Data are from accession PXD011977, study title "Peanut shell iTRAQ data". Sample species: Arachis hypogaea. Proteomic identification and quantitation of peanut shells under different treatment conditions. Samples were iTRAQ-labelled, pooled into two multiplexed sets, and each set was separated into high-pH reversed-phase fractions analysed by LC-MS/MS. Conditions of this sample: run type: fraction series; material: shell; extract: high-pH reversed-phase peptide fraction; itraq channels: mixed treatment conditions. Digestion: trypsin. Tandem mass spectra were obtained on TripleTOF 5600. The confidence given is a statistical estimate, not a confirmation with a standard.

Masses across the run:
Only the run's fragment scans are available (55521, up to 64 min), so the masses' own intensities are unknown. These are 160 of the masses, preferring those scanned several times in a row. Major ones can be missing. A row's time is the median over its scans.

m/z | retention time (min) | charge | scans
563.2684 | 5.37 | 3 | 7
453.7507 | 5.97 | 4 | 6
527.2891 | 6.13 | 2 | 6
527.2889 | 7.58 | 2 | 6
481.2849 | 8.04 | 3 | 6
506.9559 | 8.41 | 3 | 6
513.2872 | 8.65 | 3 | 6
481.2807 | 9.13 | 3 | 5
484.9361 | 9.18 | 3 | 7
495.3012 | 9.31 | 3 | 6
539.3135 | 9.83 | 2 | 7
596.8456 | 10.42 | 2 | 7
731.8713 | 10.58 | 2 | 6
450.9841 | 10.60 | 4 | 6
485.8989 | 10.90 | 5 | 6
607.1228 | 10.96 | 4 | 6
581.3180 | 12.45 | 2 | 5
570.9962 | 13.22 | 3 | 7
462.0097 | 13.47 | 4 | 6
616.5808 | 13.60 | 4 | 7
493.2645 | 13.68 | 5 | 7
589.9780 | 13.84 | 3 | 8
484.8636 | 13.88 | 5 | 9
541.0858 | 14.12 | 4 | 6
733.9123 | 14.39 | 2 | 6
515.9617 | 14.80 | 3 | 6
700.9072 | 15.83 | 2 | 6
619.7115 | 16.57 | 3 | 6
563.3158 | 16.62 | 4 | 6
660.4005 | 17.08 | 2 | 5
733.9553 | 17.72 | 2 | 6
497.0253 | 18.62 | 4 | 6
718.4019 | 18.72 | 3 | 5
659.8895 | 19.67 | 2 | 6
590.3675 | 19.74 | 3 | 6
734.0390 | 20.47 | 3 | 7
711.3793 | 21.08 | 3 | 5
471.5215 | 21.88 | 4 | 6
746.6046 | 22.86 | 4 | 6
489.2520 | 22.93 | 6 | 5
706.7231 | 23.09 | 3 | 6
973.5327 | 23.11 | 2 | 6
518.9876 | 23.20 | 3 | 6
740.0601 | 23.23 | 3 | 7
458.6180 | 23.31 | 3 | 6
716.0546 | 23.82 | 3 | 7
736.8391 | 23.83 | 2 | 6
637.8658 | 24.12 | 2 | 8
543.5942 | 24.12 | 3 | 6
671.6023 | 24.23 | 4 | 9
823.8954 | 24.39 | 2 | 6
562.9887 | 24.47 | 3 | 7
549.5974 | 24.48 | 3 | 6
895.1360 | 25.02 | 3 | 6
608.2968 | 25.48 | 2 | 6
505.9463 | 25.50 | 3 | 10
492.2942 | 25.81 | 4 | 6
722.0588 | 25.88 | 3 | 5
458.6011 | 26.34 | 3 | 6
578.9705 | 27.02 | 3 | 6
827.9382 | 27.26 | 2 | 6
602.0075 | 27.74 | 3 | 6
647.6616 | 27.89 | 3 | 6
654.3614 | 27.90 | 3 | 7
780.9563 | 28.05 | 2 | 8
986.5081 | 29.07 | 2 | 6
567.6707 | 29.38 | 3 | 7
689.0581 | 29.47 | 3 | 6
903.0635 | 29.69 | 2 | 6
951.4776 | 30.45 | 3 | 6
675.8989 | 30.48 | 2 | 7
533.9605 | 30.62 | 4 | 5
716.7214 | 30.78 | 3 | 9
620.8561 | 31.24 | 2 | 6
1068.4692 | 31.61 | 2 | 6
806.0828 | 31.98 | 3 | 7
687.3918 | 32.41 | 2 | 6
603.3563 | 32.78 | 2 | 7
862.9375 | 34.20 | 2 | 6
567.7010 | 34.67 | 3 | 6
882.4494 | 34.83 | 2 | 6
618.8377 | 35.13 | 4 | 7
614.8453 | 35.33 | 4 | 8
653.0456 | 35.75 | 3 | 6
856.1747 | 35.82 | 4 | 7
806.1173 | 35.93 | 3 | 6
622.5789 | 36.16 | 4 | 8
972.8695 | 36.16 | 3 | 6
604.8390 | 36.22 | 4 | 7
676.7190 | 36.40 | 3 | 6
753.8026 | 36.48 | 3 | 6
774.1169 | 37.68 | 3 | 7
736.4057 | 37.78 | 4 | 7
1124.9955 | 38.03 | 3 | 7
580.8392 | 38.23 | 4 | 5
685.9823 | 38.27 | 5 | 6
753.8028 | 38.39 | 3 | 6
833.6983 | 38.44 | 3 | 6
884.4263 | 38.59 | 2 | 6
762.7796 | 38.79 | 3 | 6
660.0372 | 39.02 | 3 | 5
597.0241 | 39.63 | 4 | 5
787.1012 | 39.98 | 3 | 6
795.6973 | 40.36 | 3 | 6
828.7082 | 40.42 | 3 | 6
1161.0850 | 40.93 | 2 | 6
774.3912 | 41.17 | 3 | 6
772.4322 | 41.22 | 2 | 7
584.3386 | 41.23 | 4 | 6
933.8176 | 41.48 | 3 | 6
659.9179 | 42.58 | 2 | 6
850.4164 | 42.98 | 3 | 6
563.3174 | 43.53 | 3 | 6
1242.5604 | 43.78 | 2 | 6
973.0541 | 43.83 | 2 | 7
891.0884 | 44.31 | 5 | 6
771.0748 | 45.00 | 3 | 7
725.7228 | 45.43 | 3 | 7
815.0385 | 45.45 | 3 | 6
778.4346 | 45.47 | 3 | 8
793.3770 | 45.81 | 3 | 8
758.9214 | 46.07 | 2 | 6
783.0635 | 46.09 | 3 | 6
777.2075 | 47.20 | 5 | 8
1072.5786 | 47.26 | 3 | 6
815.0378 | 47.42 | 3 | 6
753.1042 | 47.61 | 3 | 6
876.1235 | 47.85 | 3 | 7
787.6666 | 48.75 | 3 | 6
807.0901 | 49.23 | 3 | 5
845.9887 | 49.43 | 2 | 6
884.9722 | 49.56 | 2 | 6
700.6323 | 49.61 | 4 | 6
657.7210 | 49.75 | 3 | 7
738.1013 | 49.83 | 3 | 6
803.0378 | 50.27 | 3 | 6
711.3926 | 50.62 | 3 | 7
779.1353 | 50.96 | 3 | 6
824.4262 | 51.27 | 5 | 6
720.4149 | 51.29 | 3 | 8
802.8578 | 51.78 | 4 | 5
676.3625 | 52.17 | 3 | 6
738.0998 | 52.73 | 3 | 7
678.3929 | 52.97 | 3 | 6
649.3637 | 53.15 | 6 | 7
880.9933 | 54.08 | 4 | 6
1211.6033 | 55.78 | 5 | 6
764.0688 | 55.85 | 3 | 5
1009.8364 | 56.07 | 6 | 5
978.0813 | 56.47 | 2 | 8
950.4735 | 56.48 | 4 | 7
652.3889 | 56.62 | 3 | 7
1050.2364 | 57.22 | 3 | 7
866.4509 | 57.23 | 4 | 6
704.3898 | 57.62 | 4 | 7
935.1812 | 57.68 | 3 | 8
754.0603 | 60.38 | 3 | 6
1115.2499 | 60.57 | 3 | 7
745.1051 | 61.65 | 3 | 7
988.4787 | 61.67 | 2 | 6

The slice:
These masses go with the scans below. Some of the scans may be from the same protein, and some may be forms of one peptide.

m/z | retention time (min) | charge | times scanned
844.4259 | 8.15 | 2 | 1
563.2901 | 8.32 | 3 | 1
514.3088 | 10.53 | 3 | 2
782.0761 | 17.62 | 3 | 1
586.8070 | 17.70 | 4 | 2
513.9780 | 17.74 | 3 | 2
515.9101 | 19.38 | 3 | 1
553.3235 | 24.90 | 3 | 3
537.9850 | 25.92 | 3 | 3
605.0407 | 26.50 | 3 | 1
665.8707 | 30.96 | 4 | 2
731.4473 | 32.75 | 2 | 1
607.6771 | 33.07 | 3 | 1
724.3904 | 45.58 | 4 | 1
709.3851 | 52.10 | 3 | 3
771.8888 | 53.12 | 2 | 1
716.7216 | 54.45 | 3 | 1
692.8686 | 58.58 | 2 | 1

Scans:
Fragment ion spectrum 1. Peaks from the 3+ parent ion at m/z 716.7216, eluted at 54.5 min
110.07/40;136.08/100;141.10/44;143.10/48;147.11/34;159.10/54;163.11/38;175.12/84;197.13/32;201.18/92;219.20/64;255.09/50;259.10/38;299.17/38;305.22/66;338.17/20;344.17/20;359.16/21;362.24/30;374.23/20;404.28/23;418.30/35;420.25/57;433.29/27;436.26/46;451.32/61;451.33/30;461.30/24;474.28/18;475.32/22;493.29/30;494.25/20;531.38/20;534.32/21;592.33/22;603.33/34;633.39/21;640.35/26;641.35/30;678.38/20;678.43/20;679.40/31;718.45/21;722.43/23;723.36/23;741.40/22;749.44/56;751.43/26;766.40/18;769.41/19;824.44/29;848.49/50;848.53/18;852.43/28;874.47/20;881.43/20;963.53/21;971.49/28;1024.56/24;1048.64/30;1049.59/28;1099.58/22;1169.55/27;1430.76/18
Peak annotations:
immonium Y: 136.08
y1: 175.12
int. VAQ: 299.17
tag ion: 305.22
b1: 436.26
b2: 493.29
b3: 640.35
b4: 741.40
y6: 749.44
b5-H2O: 824.44
y7: 848.49
b6: 971.49
y9: 1048.64
b8-H2O: 1169.55
Leading candidate: [+304.2054]-MGFTTEESIVAQVLYR 90%
Protein: AIG1-type G domain-containing protein (Ahy_B03g063372, A0A444ZX02)

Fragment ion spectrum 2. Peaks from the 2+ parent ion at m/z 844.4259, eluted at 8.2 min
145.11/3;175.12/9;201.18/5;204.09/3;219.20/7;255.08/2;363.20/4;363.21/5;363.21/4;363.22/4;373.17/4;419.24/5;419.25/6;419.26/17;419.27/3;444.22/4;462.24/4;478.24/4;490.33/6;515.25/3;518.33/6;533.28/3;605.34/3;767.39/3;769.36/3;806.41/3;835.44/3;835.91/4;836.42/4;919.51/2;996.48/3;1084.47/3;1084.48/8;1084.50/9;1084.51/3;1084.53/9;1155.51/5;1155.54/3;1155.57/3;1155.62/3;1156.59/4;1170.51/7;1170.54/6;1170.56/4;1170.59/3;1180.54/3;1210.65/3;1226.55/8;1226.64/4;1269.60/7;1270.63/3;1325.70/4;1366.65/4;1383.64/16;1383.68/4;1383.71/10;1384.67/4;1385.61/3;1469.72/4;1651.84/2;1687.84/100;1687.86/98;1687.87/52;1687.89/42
Peak annotations:
y1: 175.12
y3: 363.20
b1: 419.25
a2: 490.33
b2: 518.33
y6: 769.36
prec-NH3²⁺: 835.91
b6: 919.51
y8: 996.48
y10: 1170.54
b8: 1210.65
y11: 1269.60
prec: 1687.86
Leading candidate: [+304.2054]-NVSSNIQYDSTR 90%
Protein: Protein Ycf2 (ycf2, A0A158UT93)

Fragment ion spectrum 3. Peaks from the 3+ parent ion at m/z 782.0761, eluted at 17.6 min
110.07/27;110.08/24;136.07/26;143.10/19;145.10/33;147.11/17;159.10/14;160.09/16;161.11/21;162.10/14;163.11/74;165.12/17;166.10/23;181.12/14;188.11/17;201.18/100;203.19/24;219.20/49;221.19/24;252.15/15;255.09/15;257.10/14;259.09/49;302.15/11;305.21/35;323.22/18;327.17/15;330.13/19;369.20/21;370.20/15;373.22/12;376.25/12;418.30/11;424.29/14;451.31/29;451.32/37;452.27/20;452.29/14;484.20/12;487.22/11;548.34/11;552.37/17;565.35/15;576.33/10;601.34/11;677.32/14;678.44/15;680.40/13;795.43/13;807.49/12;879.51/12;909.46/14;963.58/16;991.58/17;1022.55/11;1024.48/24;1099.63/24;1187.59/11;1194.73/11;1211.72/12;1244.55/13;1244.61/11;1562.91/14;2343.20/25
Peak annotations:
immonium H: 110.07
immonium Y: 136.07
tag ion: 305.21
a1: 424.29
y1: 451.32
b1: 452.29
y2-NH3: 548.34
y2: 565.35
y3: 678.44
b3: 680.40
y4: 807.49
b5: 909.46
y6: 963.58
b6: 1024.48
Leading candidate: [+304.2054]-FVENDDYGHGVELNK[+304.2054] 99%
Protein: Major facilitator superfamily (MFS) profile domain-containing protein (Ahy_A03g011713, A0A445DRP0)

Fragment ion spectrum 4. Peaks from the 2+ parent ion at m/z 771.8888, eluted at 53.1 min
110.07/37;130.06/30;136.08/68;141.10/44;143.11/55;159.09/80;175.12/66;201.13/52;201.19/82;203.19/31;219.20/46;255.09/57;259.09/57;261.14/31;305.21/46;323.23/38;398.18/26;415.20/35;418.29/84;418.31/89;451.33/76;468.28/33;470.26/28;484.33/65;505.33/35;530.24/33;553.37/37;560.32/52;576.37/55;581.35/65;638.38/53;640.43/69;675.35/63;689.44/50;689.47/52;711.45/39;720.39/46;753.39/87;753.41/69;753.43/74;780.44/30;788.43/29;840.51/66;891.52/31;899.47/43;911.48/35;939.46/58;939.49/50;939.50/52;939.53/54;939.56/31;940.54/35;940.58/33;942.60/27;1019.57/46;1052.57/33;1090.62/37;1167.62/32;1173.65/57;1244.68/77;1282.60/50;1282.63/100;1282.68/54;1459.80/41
Peak annotations:
immonium Y: 136.08
immonium W: 159.09
y2: 261.14
tag ion: 305.21
int. DWI: 415.20
b1: 418.29
a2: 553.37
b2: 581.35
b3: 638.38
b4: 753.41
b5: 939.49
b6: 1052.57
b7: 1167.62
b8: 1282.63
Leading candidate: [+304.2054]-IYGDWIDDIE 99%
Protein: C3H1-type domain-containing protein (Ahy_Scaffold1g107432, A0A444WVS8)

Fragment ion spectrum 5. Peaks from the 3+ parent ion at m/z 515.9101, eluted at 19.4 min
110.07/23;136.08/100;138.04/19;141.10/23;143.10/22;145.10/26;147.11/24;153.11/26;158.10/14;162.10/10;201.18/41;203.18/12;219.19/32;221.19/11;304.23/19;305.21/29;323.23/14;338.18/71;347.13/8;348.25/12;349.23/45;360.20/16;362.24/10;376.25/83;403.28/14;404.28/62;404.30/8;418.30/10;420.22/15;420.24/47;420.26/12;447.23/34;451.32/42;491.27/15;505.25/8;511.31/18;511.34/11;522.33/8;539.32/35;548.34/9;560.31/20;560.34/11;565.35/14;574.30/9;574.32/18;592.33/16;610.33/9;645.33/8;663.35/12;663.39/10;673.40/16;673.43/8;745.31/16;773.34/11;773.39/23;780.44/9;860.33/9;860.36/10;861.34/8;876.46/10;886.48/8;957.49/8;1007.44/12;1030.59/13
Peak annotations:
immonium Y: 136.08
tag ion: 305.21
y2: 338.18
a1: 348.25
b1: 376.25
a2: 511.31
b2: 539.32
y5: 745.31
y6: 860.33
Leading candidate: [+304.2054]-AYFDEYDYR 98%
Protein: AIG1-type G domain-containing protein (Ahy_B03g063372, A0A444ZX02)

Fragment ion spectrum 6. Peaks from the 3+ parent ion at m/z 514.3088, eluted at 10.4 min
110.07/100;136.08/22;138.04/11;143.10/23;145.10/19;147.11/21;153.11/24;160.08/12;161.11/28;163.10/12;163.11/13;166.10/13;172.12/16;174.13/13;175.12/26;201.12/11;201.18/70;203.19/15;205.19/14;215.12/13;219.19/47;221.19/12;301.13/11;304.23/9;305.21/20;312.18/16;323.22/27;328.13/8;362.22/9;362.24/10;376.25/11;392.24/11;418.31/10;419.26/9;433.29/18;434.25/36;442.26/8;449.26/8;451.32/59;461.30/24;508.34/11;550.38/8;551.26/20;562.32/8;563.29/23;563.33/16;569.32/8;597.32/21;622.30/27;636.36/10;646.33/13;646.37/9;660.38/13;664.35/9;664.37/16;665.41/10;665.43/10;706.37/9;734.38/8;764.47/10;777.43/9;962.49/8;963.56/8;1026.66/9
Peak annotations:
tag ion: 305.21
b1: 392.24
b2: 449.26
y1: 451.32
y2: 550.38
b3: 563.29
a4: 636.36
b4-H2O: 646.33
b4: 664.35
y3: 665.41
y4: 764.47
b5: 777.43
Leading candidate: [+304.2054]-SGNTIVDVK[+304.2054] 90%
Protein: Mitochondrial outer membrane protein porin (Ahy_A01g001510, A0A445ENH5)

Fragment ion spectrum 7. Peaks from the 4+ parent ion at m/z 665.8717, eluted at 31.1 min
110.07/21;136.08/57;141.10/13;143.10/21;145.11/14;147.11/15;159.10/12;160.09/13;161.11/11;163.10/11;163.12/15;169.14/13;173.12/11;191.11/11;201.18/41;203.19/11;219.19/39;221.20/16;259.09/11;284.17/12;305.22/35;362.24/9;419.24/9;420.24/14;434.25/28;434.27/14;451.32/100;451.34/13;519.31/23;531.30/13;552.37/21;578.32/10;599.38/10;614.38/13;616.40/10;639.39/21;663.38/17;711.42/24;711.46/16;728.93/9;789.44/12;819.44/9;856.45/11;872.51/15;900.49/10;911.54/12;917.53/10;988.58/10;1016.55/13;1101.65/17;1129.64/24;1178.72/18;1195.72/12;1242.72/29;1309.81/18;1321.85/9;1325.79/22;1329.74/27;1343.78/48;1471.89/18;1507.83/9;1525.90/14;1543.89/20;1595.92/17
Peak annotations:
immonium Y: 136.08
y1: 451.32
y2: 552.37
y3: 639.39
b9-H2O²⁺: 663.38
b10²⁺: 728.93
b6: 1016.55
a7: 1101.65
b7: 1129.64
b8: 1242.72
b9: 1343.78
b11-H2O: 1525.90
b11: 1543.89
Leading candidate: [+304.2054]-AWRPNSLITLSAEYDSTK[+304.2054] 99%
Protein: Mitochondrial outer membrane protein porin (Ahy_A01g001510, A0A445ENH5)

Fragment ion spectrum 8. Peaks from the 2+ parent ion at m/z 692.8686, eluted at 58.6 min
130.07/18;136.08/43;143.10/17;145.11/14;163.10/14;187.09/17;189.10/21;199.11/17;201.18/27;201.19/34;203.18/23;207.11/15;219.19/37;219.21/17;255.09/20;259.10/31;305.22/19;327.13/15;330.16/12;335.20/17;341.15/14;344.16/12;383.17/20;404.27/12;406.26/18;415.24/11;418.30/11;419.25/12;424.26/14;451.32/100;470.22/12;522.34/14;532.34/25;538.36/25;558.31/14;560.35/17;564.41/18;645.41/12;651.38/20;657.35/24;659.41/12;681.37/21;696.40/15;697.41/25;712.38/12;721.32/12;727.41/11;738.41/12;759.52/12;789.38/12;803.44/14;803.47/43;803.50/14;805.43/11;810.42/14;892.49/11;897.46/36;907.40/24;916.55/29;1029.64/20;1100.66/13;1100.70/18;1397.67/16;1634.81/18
Peak annotations: no ion series assigned
Leading candidate: no reliable match

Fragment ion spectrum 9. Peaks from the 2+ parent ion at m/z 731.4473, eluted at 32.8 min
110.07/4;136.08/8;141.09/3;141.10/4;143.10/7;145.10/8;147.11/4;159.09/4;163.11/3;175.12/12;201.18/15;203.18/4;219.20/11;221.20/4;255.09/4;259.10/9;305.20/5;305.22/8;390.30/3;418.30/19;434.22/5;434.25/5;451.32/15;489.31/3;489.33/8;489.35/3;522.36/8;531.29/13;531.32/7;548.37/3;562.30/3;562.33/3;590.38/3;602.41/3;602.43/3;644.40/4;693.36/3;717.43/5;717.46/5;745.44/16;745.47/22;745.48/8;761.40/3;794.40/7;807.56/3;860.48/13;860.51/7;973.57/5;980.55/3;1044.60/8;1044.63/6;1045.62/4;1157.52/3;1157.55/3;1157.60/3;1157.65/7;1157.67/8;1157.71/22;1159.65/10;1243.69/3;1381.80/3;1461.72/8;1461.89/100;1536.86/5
Peak annotations:
y1: 175.12
a1: 390.30
b1: 418.30
b2: 489.33
y5: 531.32
b3: 602.41
y6: 644.40
b4: 717.43
y7: 745.47
y8: 860.48
y9: 973.57
y10: 1044.60
prec: 1461.89
Leading candidate: [+304.2054]-LAIN[+0.9840]TIGSLVR 95%
Protein: Geranylgeranyl diphosphate reductase, chloroplastic (Ahy_A01g000099, A0A445EJB4)

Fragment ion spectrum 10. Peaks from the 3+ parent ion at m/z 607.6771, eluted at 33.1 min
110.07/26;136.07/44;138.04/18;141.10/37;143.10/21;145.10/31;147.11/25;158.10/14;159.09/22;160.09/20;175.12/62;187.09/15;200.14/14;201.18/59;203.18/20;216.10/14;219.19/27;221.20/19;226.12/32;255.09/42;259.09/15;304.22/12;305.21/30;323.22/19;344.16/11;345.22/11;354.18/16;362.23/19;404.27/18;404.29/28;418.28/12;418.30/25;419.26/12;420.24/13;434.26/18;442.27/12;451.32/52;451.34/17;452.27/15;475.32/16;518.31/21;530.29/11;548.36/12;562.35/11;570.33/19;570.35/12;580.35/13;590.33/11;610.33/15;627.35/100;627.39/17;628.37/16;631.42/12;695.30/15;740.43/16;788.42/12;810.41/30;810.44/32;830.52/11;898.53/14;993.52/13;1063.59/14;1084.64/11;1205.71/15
Peak annotations:
y1: 175.12
tag ion: 305.21
b1: 404.29
y4: 530.29
y5-NH3: 610.33
y5: 627.35
y6: 740.43
b5: 810.44
Leading candidate: [+304.2054]-VSDFGLSALPQQVR 70%
Protein: non-specific serine/threonine protein kinase (Ahy_B03g061868, A0A444ZSJ6), if the peptide is right

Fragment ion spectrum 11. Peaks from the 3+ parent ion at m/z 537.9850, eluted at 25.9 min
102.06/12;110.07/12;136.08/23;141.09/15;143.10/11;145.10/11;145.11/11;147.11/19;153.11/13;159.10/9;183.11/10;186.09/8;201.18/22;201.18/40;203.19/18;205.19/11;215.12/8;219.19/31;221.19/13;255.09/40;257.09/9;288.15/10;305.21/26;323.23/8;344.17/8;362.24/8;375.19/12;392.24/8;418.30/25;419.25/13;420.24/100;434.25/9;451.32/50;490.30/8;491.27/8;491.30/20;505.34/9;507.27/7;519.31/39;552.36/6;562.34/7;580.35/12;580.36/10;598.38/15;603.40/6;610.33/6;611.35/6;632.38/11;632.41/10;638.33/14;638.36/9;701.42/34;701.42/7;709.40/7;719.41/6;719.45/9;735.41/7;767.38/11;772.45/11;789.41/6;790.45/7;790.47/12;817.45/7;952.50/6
Peak annotations:
immonium E: 102.06
tag ion: 305.21
a1: 392.24
b1: 420.24
y1: 451.32
b2: 519.31
y2: 580.36
b3: 632.38
b4-H2O: 701.42
y3: 709.40
b4: 719.41
b5-H2O: 772.45
b5: 790.47
Leading candidate: [+304.2054]-DVISALEEK[+304.2054] 99%
Protein: BRCT domain-containing protein (Ahy_B04g072925, A0A444ZP63)

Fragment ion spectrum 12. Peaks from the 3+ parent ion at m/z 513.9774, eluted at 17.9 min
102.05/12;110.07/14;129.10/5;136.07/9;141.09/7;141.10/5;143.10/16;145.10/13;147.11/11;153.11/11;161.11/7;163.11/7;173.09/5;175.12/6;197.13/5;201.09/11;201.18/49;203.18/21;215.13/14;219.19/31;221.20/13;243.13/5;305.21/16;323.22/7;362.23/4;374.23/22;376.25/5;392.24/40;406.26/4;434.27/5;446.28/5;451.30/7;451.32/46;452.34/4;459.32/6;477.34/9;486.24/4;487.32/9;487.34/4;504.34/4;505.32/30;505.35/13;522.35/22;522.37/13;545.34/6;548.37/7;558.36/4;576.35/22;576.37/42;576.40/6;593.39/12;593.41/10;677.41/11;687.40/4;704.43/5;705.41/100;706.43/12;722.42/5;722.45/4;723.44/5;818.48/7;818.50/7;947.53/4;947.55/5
Peak annotations:
immonium E: 102.05
int. AE-CO: 173.09
int. AE: 201.09
int. EI: 243.13
tag ion: 305.21
b1: 392.24
y1: 451.32
a2: 477.34
b2-H2O: 487.32
b2: 505.32
y2: 522.35
a3: 548.37
b3-H2O: 558.36
b3: 576.37
y3: 593.39
a4: 677.41
b4-H2O: 687.40
y4-H2O: 704.43
b4: 705.41
y4: 722.42
b5: 818.50
b6: 947.53
Leading candidate: [+304.2054]-SLAEIEAAK[+304.2054] 99%
Protein: BPL/LPL catalytic domain-containing protein (Ahy_A07g033633, A0A445C9W0)

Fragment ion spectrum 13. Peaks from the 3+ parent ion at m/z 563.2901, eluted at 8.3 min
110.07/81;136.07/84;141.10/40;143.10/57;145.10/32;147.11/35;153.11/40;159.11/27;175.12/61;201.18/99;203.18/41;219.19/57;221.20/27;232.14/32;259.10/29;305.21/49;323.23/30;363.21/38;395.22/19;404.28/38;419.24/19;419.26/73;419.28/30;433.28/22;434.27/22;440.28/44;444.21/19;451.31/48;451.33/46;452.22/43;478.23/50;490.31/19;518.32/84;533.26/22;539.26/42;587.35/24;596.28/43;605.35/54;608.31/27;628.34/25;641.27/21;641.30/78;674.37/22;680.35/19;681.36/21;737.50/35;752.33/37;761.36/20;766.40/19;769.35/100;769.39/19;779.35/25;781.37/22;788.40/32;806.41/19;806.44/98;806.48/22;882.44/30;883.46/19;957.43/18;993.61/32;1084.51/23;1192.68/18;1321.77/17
Same neutral mass as scan 2, at another charge and at about the same time. Shared peaks include that scan's b1, b2, y1, y3 and y6.
Peak annotations:
immonium Y: 136.07
y1: 175.12
y3: 363.21
b1: 419.26
y4: 478.23
b2: 518.32
y9-H2O²⁺: 533.26
b3-H2O: 587.35
b3: 605.35
y5: 641.30
b4-H2O: 674.37
y6-NH3: 752.33
y6: 769.35
b5: 806.44
y7: 882.44
Leading candidate: [+304.2054]-NVSSNIQYDSTR 99%
Protein: Protein Ycf2 (ycf2, A0A158UT93)

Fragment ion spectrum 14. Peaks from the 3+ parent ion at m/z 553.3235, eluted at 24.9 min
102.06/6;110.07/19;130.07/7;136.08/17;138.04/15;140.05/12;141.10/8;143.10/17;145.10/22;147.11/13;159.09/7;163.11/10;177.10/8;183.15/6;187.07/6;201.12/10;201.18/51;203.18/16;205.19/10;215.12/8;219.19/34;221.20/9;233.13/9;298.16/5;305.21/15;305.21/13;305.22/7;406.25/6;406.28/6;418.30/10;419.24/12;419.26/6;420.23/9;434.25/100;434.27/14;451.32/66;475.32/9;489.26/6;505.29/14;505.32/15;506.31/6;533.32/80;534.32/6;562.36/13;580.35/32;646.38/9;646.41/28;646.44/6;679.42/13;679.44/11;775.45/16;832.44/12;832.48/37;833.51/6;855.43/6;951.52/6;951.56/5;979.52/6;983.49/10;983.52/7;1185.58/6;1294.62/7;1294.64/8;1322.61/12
Peak annotations:
immonium E: 102.06
tag ion: 305.21
b1: 434.25
y1: 451.32
a2: 505.32
b2: 533.32
y2-H2O: 562.36
y2: 580.35
b3: 646.41
y3: 679.42
b4: 775.45
b5: 832.48
b6: 979.52
Leading candidate: [+304.2054]-EVIEGFVEK[+304.2054] 99%
Protein: 4-coumarate--CoA ligase-like (Ahy_A02g010053, A0A445EJ09)

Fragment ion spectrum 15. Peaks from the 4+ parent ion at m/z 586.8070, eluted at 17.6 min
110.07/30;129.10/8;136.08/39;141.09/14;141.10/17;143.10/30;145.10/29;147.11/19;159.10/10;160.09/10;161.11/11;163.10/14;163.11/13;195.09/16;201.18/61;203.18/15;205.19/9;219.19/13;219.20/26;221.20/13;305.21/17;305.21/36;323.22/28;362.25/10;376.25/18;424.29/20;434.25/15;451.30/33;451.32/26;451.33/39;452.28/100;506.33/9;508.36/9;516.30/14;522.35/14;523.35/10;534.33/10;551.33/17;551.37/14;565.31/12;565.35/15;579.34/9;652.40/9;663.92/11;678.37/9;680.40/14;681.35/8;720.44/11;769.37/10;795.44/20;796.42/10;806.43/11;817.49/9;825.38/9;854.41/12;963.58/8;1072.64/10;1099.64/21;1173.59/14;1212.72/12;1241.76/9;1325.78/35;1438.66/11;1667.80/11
Same neutral mass as scan 3, at another charge and at about the same time. Recurring here: scan 3's b1, b3, y1, y2 and y6.
Peak annotations:
immonium H: 110.07
immonium Y: 136.08
a1: 424.29
y1: 451.32
b1: 452.28
a2: 523.35
y2: 565.35
y8²⁺: 579.34
a3: 652.40
b3: 680.40
b11²⁺: 769.37
b12-NH3²⁺: 825.38
y6: 963.58
b10: 1438.66
Leading candidate: [+304.2054]-FVENDDYGHGVELNK[+304.2054] 99%
Protein: Major facilitator superfamily (MFS) profile domain-containing protein (Ahy_A03g011713, A0A445DRP0)

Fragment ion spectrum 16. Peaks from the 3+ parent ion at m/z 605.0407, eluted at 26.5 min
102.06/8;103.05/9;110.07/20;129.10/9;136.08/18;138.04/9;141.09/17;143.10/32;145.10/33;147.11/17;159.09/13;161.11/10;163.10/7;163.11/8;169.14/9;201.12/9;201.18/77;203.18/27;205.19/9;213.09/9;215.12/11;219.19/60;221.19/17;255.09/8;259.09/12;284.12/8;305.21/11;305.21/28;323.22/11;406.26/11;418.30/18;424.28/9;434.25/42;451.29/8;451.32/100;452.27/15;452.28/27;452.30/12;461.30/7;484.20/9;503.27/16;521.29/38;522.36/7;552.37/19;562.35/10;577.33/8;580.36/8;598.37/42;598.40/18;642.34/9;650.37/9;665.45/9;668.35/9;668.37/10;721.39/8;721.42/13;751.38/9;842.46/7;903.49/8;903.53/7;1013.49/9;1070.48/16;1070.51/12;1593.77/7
Peak annotations:
tag ion: 305.21
a1: 424.28
y1: 451.32
b1: 452.28
y2: 552.37
b3: 650.37
y3: 665.45
b4: 721.42
b6-H2O: 903.53
Leading candidate: [+304.2054]-FPTAVTVQITK[+304.2054] 99%
Protein: AIG1-type G domain-containing protein (Ahy_B03g063372, A0A444ZX02)

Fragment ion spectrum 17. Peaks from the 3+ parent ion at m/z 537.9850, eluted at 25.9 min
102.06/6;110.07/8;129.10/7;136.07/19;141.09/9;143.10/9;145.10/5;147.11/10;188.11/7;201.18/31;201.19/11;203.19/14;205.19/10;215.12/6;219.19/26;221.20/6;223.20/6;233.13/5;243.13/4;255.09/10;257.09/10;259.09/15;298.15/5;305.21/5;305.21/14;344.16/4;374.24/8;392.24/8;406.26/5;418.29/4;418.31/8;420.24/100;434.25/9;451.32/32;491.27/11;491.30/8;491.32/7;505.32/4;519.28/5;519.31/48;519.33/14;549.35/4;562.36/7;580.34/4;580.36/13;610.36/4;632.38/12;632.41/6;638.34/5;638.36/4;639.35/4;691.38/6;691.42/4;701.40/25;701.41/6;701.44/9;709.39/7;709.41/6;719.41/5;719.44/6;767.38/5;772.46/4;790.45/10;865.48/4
Same precursor as scan 11 and at about the same time. Shared peaks include that scan's b1, b2, b3, b4, b5, y1, y2 and y3.
Peak annotations:
immonium E: 102.06
tag ion: 305.21
a1: 392.24
b1: 420.24
y1: 451.32
a2: 491.32
b2: 519.31
y2: 580.36
b3: 632.38
y3-H2O: 691.38
b4-H2O: 701.41
y3: 709.41
b4: 719.41
b5-H2O: 772.46
b5: 790.45
Leading candidate: [+304.2054]-DVISALEEK[+304.2054] 99%
Protein: BRCT domain-containing protein (Ahy_B04g072925, A0A444ZP63)

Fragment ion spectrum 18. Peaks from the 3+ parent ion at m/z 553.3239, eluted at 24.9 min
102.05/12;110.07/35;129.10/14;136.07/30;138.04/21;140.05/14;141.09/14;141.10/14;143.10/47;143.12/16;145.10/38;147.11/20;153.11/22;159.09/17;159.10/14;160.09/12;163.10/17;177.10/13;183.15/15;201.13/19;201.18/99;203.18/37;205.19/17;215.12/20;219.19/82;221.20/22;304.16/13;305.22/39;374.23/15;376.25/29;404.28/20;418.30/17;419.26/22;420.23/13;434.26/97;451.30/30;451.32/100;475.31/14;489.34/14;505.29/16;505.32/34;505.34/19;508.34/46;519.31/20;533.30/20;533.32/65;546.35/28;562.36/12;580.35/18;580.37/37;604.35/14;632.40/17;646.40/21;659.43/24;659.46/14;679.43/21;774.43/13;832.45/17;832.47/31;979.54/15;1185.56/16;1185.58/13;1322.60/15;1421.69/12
The same precursor as scan 14 and at about the same time. Recurring here: scan 14's b1, b2, b3, b5, b6, y1 and y3.
Peak annotations:
immonium E: 102.05
int. GFV: 304.16
b1: 434.26
y1: 451.32
a2: 505.34
b2: 533.32
y2-H2O: 562.36
y2: 580.37
y8-NH3²⁺: 604.35
b3: 646.40
y3: 679.43
b5: 832.47
b6: 979.54
Leading candidate: [+304.2054]-EVIEGFVEK[+304.2054] 99%
Protein: 4-coumarate--CoA ligase-like (Ahy_A02g010053, A0A445EJ09)

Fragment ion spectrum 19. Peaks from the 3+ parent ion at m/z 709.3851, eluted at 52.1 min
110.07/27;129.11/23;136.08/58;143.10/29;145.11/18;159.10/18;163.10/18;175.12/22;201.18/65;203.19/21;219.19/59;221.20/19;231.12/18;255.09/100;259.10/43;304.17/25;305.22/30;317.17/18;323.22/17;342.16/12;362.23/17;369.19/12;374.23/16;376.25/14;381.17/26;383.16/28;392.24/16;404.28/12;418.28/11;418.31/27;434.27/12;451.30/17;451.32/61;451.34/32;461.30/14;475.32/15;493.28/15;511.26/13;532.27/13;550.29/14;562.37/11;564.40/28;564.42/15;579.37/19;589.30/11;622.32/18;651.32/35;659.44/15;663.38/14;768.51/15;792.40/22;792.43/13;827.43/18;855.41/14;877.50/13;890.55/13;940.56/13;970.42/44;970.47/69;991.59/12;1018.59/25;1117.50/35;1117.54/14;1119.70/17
Peak annotations:
b1: 392.24
y1: 451.32
y2: 564.40
b4: 651.32
b6: 855.41
b8: 1117.50
Leading candidate: [+304.2054]-SGSN[+0.9840]GFDFIQGFLK[+304.2054] 80%
Protein: cytokinin dehydrogenase (Ahy_B01g054981, A0A445AUP0), if the peptide is right

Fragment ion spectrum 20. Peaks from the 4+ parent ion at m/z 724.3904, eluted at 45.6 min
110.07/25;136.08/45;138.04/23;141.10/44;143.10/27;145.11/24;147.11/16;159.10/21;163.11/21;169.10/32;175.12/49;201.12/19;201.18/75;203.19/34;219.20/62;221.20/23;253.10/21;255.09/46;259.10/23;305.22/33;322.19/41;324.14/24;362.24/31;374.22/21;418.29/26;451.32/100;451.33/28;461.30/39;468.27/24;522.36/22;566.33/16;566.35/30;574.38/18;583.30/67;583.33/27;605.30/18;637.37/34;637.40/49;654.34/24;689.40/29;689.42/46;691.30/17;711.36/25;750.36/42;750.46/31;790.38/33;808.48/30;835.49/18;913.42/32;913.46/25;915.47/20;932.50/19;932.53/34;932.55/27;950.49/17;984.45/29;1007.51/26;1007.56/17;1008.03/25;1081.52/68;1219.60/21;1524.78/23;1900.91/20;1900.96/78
Peak annotations:
immonium Y: 136.08
y1: 451.32
b1: 468.27
y2: 566.35
b2: 583.30
b3: 654.34
b4: 711.36
y4: 750.46
b14²⁺: 915.47
b16²⁺: 1007.51
b11: 1524.78
b15: 1900.96
Leading candidate: [+304.2054]-YN[+0.9840]AGIAFNRPDFSAALMLADK[+304.2054] 99%
Protein: Mitochondrial outer membrane protein porin (Ahy_A01g001510, A0A445ENH5)

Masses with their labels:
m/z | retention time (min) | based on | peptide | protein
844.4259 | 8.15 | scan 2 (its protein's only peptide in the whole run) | [+304.2054]-NVSSNIQYDSTR | ycf2 (rests on one peptide)
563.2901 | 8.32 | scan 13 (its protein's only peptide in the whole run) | [+304.2054]-NVSSNIQYDSTR | ycf2 (rests on one peptide)
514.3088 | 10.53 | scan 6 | [+304.2054]-SGNTIVDVK[+304.2054] | Mitochondrial outer membrane protein porin (A0A445ENH5)
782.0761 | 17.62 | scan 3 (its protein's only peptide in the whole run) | [+304.2054]-FVENDDYGHGVELNK[+304.2054] | Major facilitator superfamily (MFS) profile domain-containing protein (A0A445DRP0) (rests on one peptide)
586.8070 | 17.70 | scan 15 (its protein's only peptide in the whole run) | [+304.2054]-FVENDDYGHGVELNK[+304.2054] | Major facilitator superfamily (MFS) profile domain-containing protein (A0A445DRP0) (rests on one peptide)
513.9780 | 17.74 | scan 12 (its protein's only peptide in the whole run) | [+304.2054]-SLAEIEAAK[+304.2054] | BPL/LPL catalytic domain-containing protein (A0A445C9W0) (rests on one peptide)
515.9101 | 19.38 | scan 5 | [+304.2054]-AYFDEYDYR | AIG1-type G domain-containing protein (A0A444ZX02)
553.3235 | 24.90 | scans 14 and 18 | [+304.2054]-EVIEGFVEK[+304.2054] | 4-coumarate--CoA ligase-like (A0A445EJ09)
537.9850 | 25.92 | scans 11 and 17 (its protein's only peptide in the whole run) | [+304.2054]-DVISALEEK[+304.2054] | BRCT domain-containing protein (A0A444ZP63) (rests on one peptide)
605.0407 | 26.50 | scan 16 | [+304.2054]-FPTAVTVQITK[+304.2054] | AIG1-type G domain-containing protein (A0A444ZX02)
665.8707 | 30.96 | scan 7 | [+304.2054]-AWRPNSLITLSAEYDSTK[+304.2054] | Mitochondrial outer membrane protein porin (A0A445ENH5)
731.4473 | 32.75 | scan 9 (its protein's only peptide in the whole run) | [+304.2054]-LAIN[+0.9840]TIGSLVR | Geranylgeranyl diphosphate reductase, chloroplastic (A0A445EJB4) (rests on one peptide)
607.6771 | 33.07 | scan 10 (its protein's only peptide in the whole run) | [+304.2054]-VSDFGLSALPQQVR (uncertain) | non-specific serine/threonine protein kinase (A0A444ZSJ6), if the peptide is right (rests on one peptide)
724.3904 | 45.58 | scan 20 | [+304.2054]-YN[+0.9840]AGIAFNRPDFSAALMLADK[+304.2054] | Mitochondrial outer membrane protein porin (A0A445ENH5)
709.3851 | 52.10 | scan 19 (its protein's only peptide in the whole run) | [+304.2054]-SGSN[+0.9840]GFDFIQGFLK[+304.2054] (uncertain) | cytokinin dehydrogenase (A0A445AUP0), if the peptide is right (rests on one peptide)
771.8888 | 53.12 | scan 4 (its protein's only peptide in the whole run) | [+304.2054]-IYGDWIDDIE | C3H1-type domain-containing protein (A0A444WVS8) (rests on one peptide)
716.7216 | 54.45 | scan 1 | [+304.2054]-MGFTTEESIVAQVLYR | AIG1-type G domain-containing protein (A0A444ZX02)
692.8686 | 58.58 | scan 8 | unknown | -

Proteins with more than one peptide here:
- Scans 1, 5 and 16: 3 peptides of AIG1-type G domain-containing protein (Ahy_B03g063372, A0A444ZX02). These scans cover residues 522-537, 887-895 and 1005-1015 of its 1219 residues.
- Scans 6, 7 and 20: 3 peptides of Mitochondrial outer membrane protein porin (Ahy_A01g001510, A0A445ENH5). These scans cover residues 62-70, 158-178 and 244-261 of its 277 residues.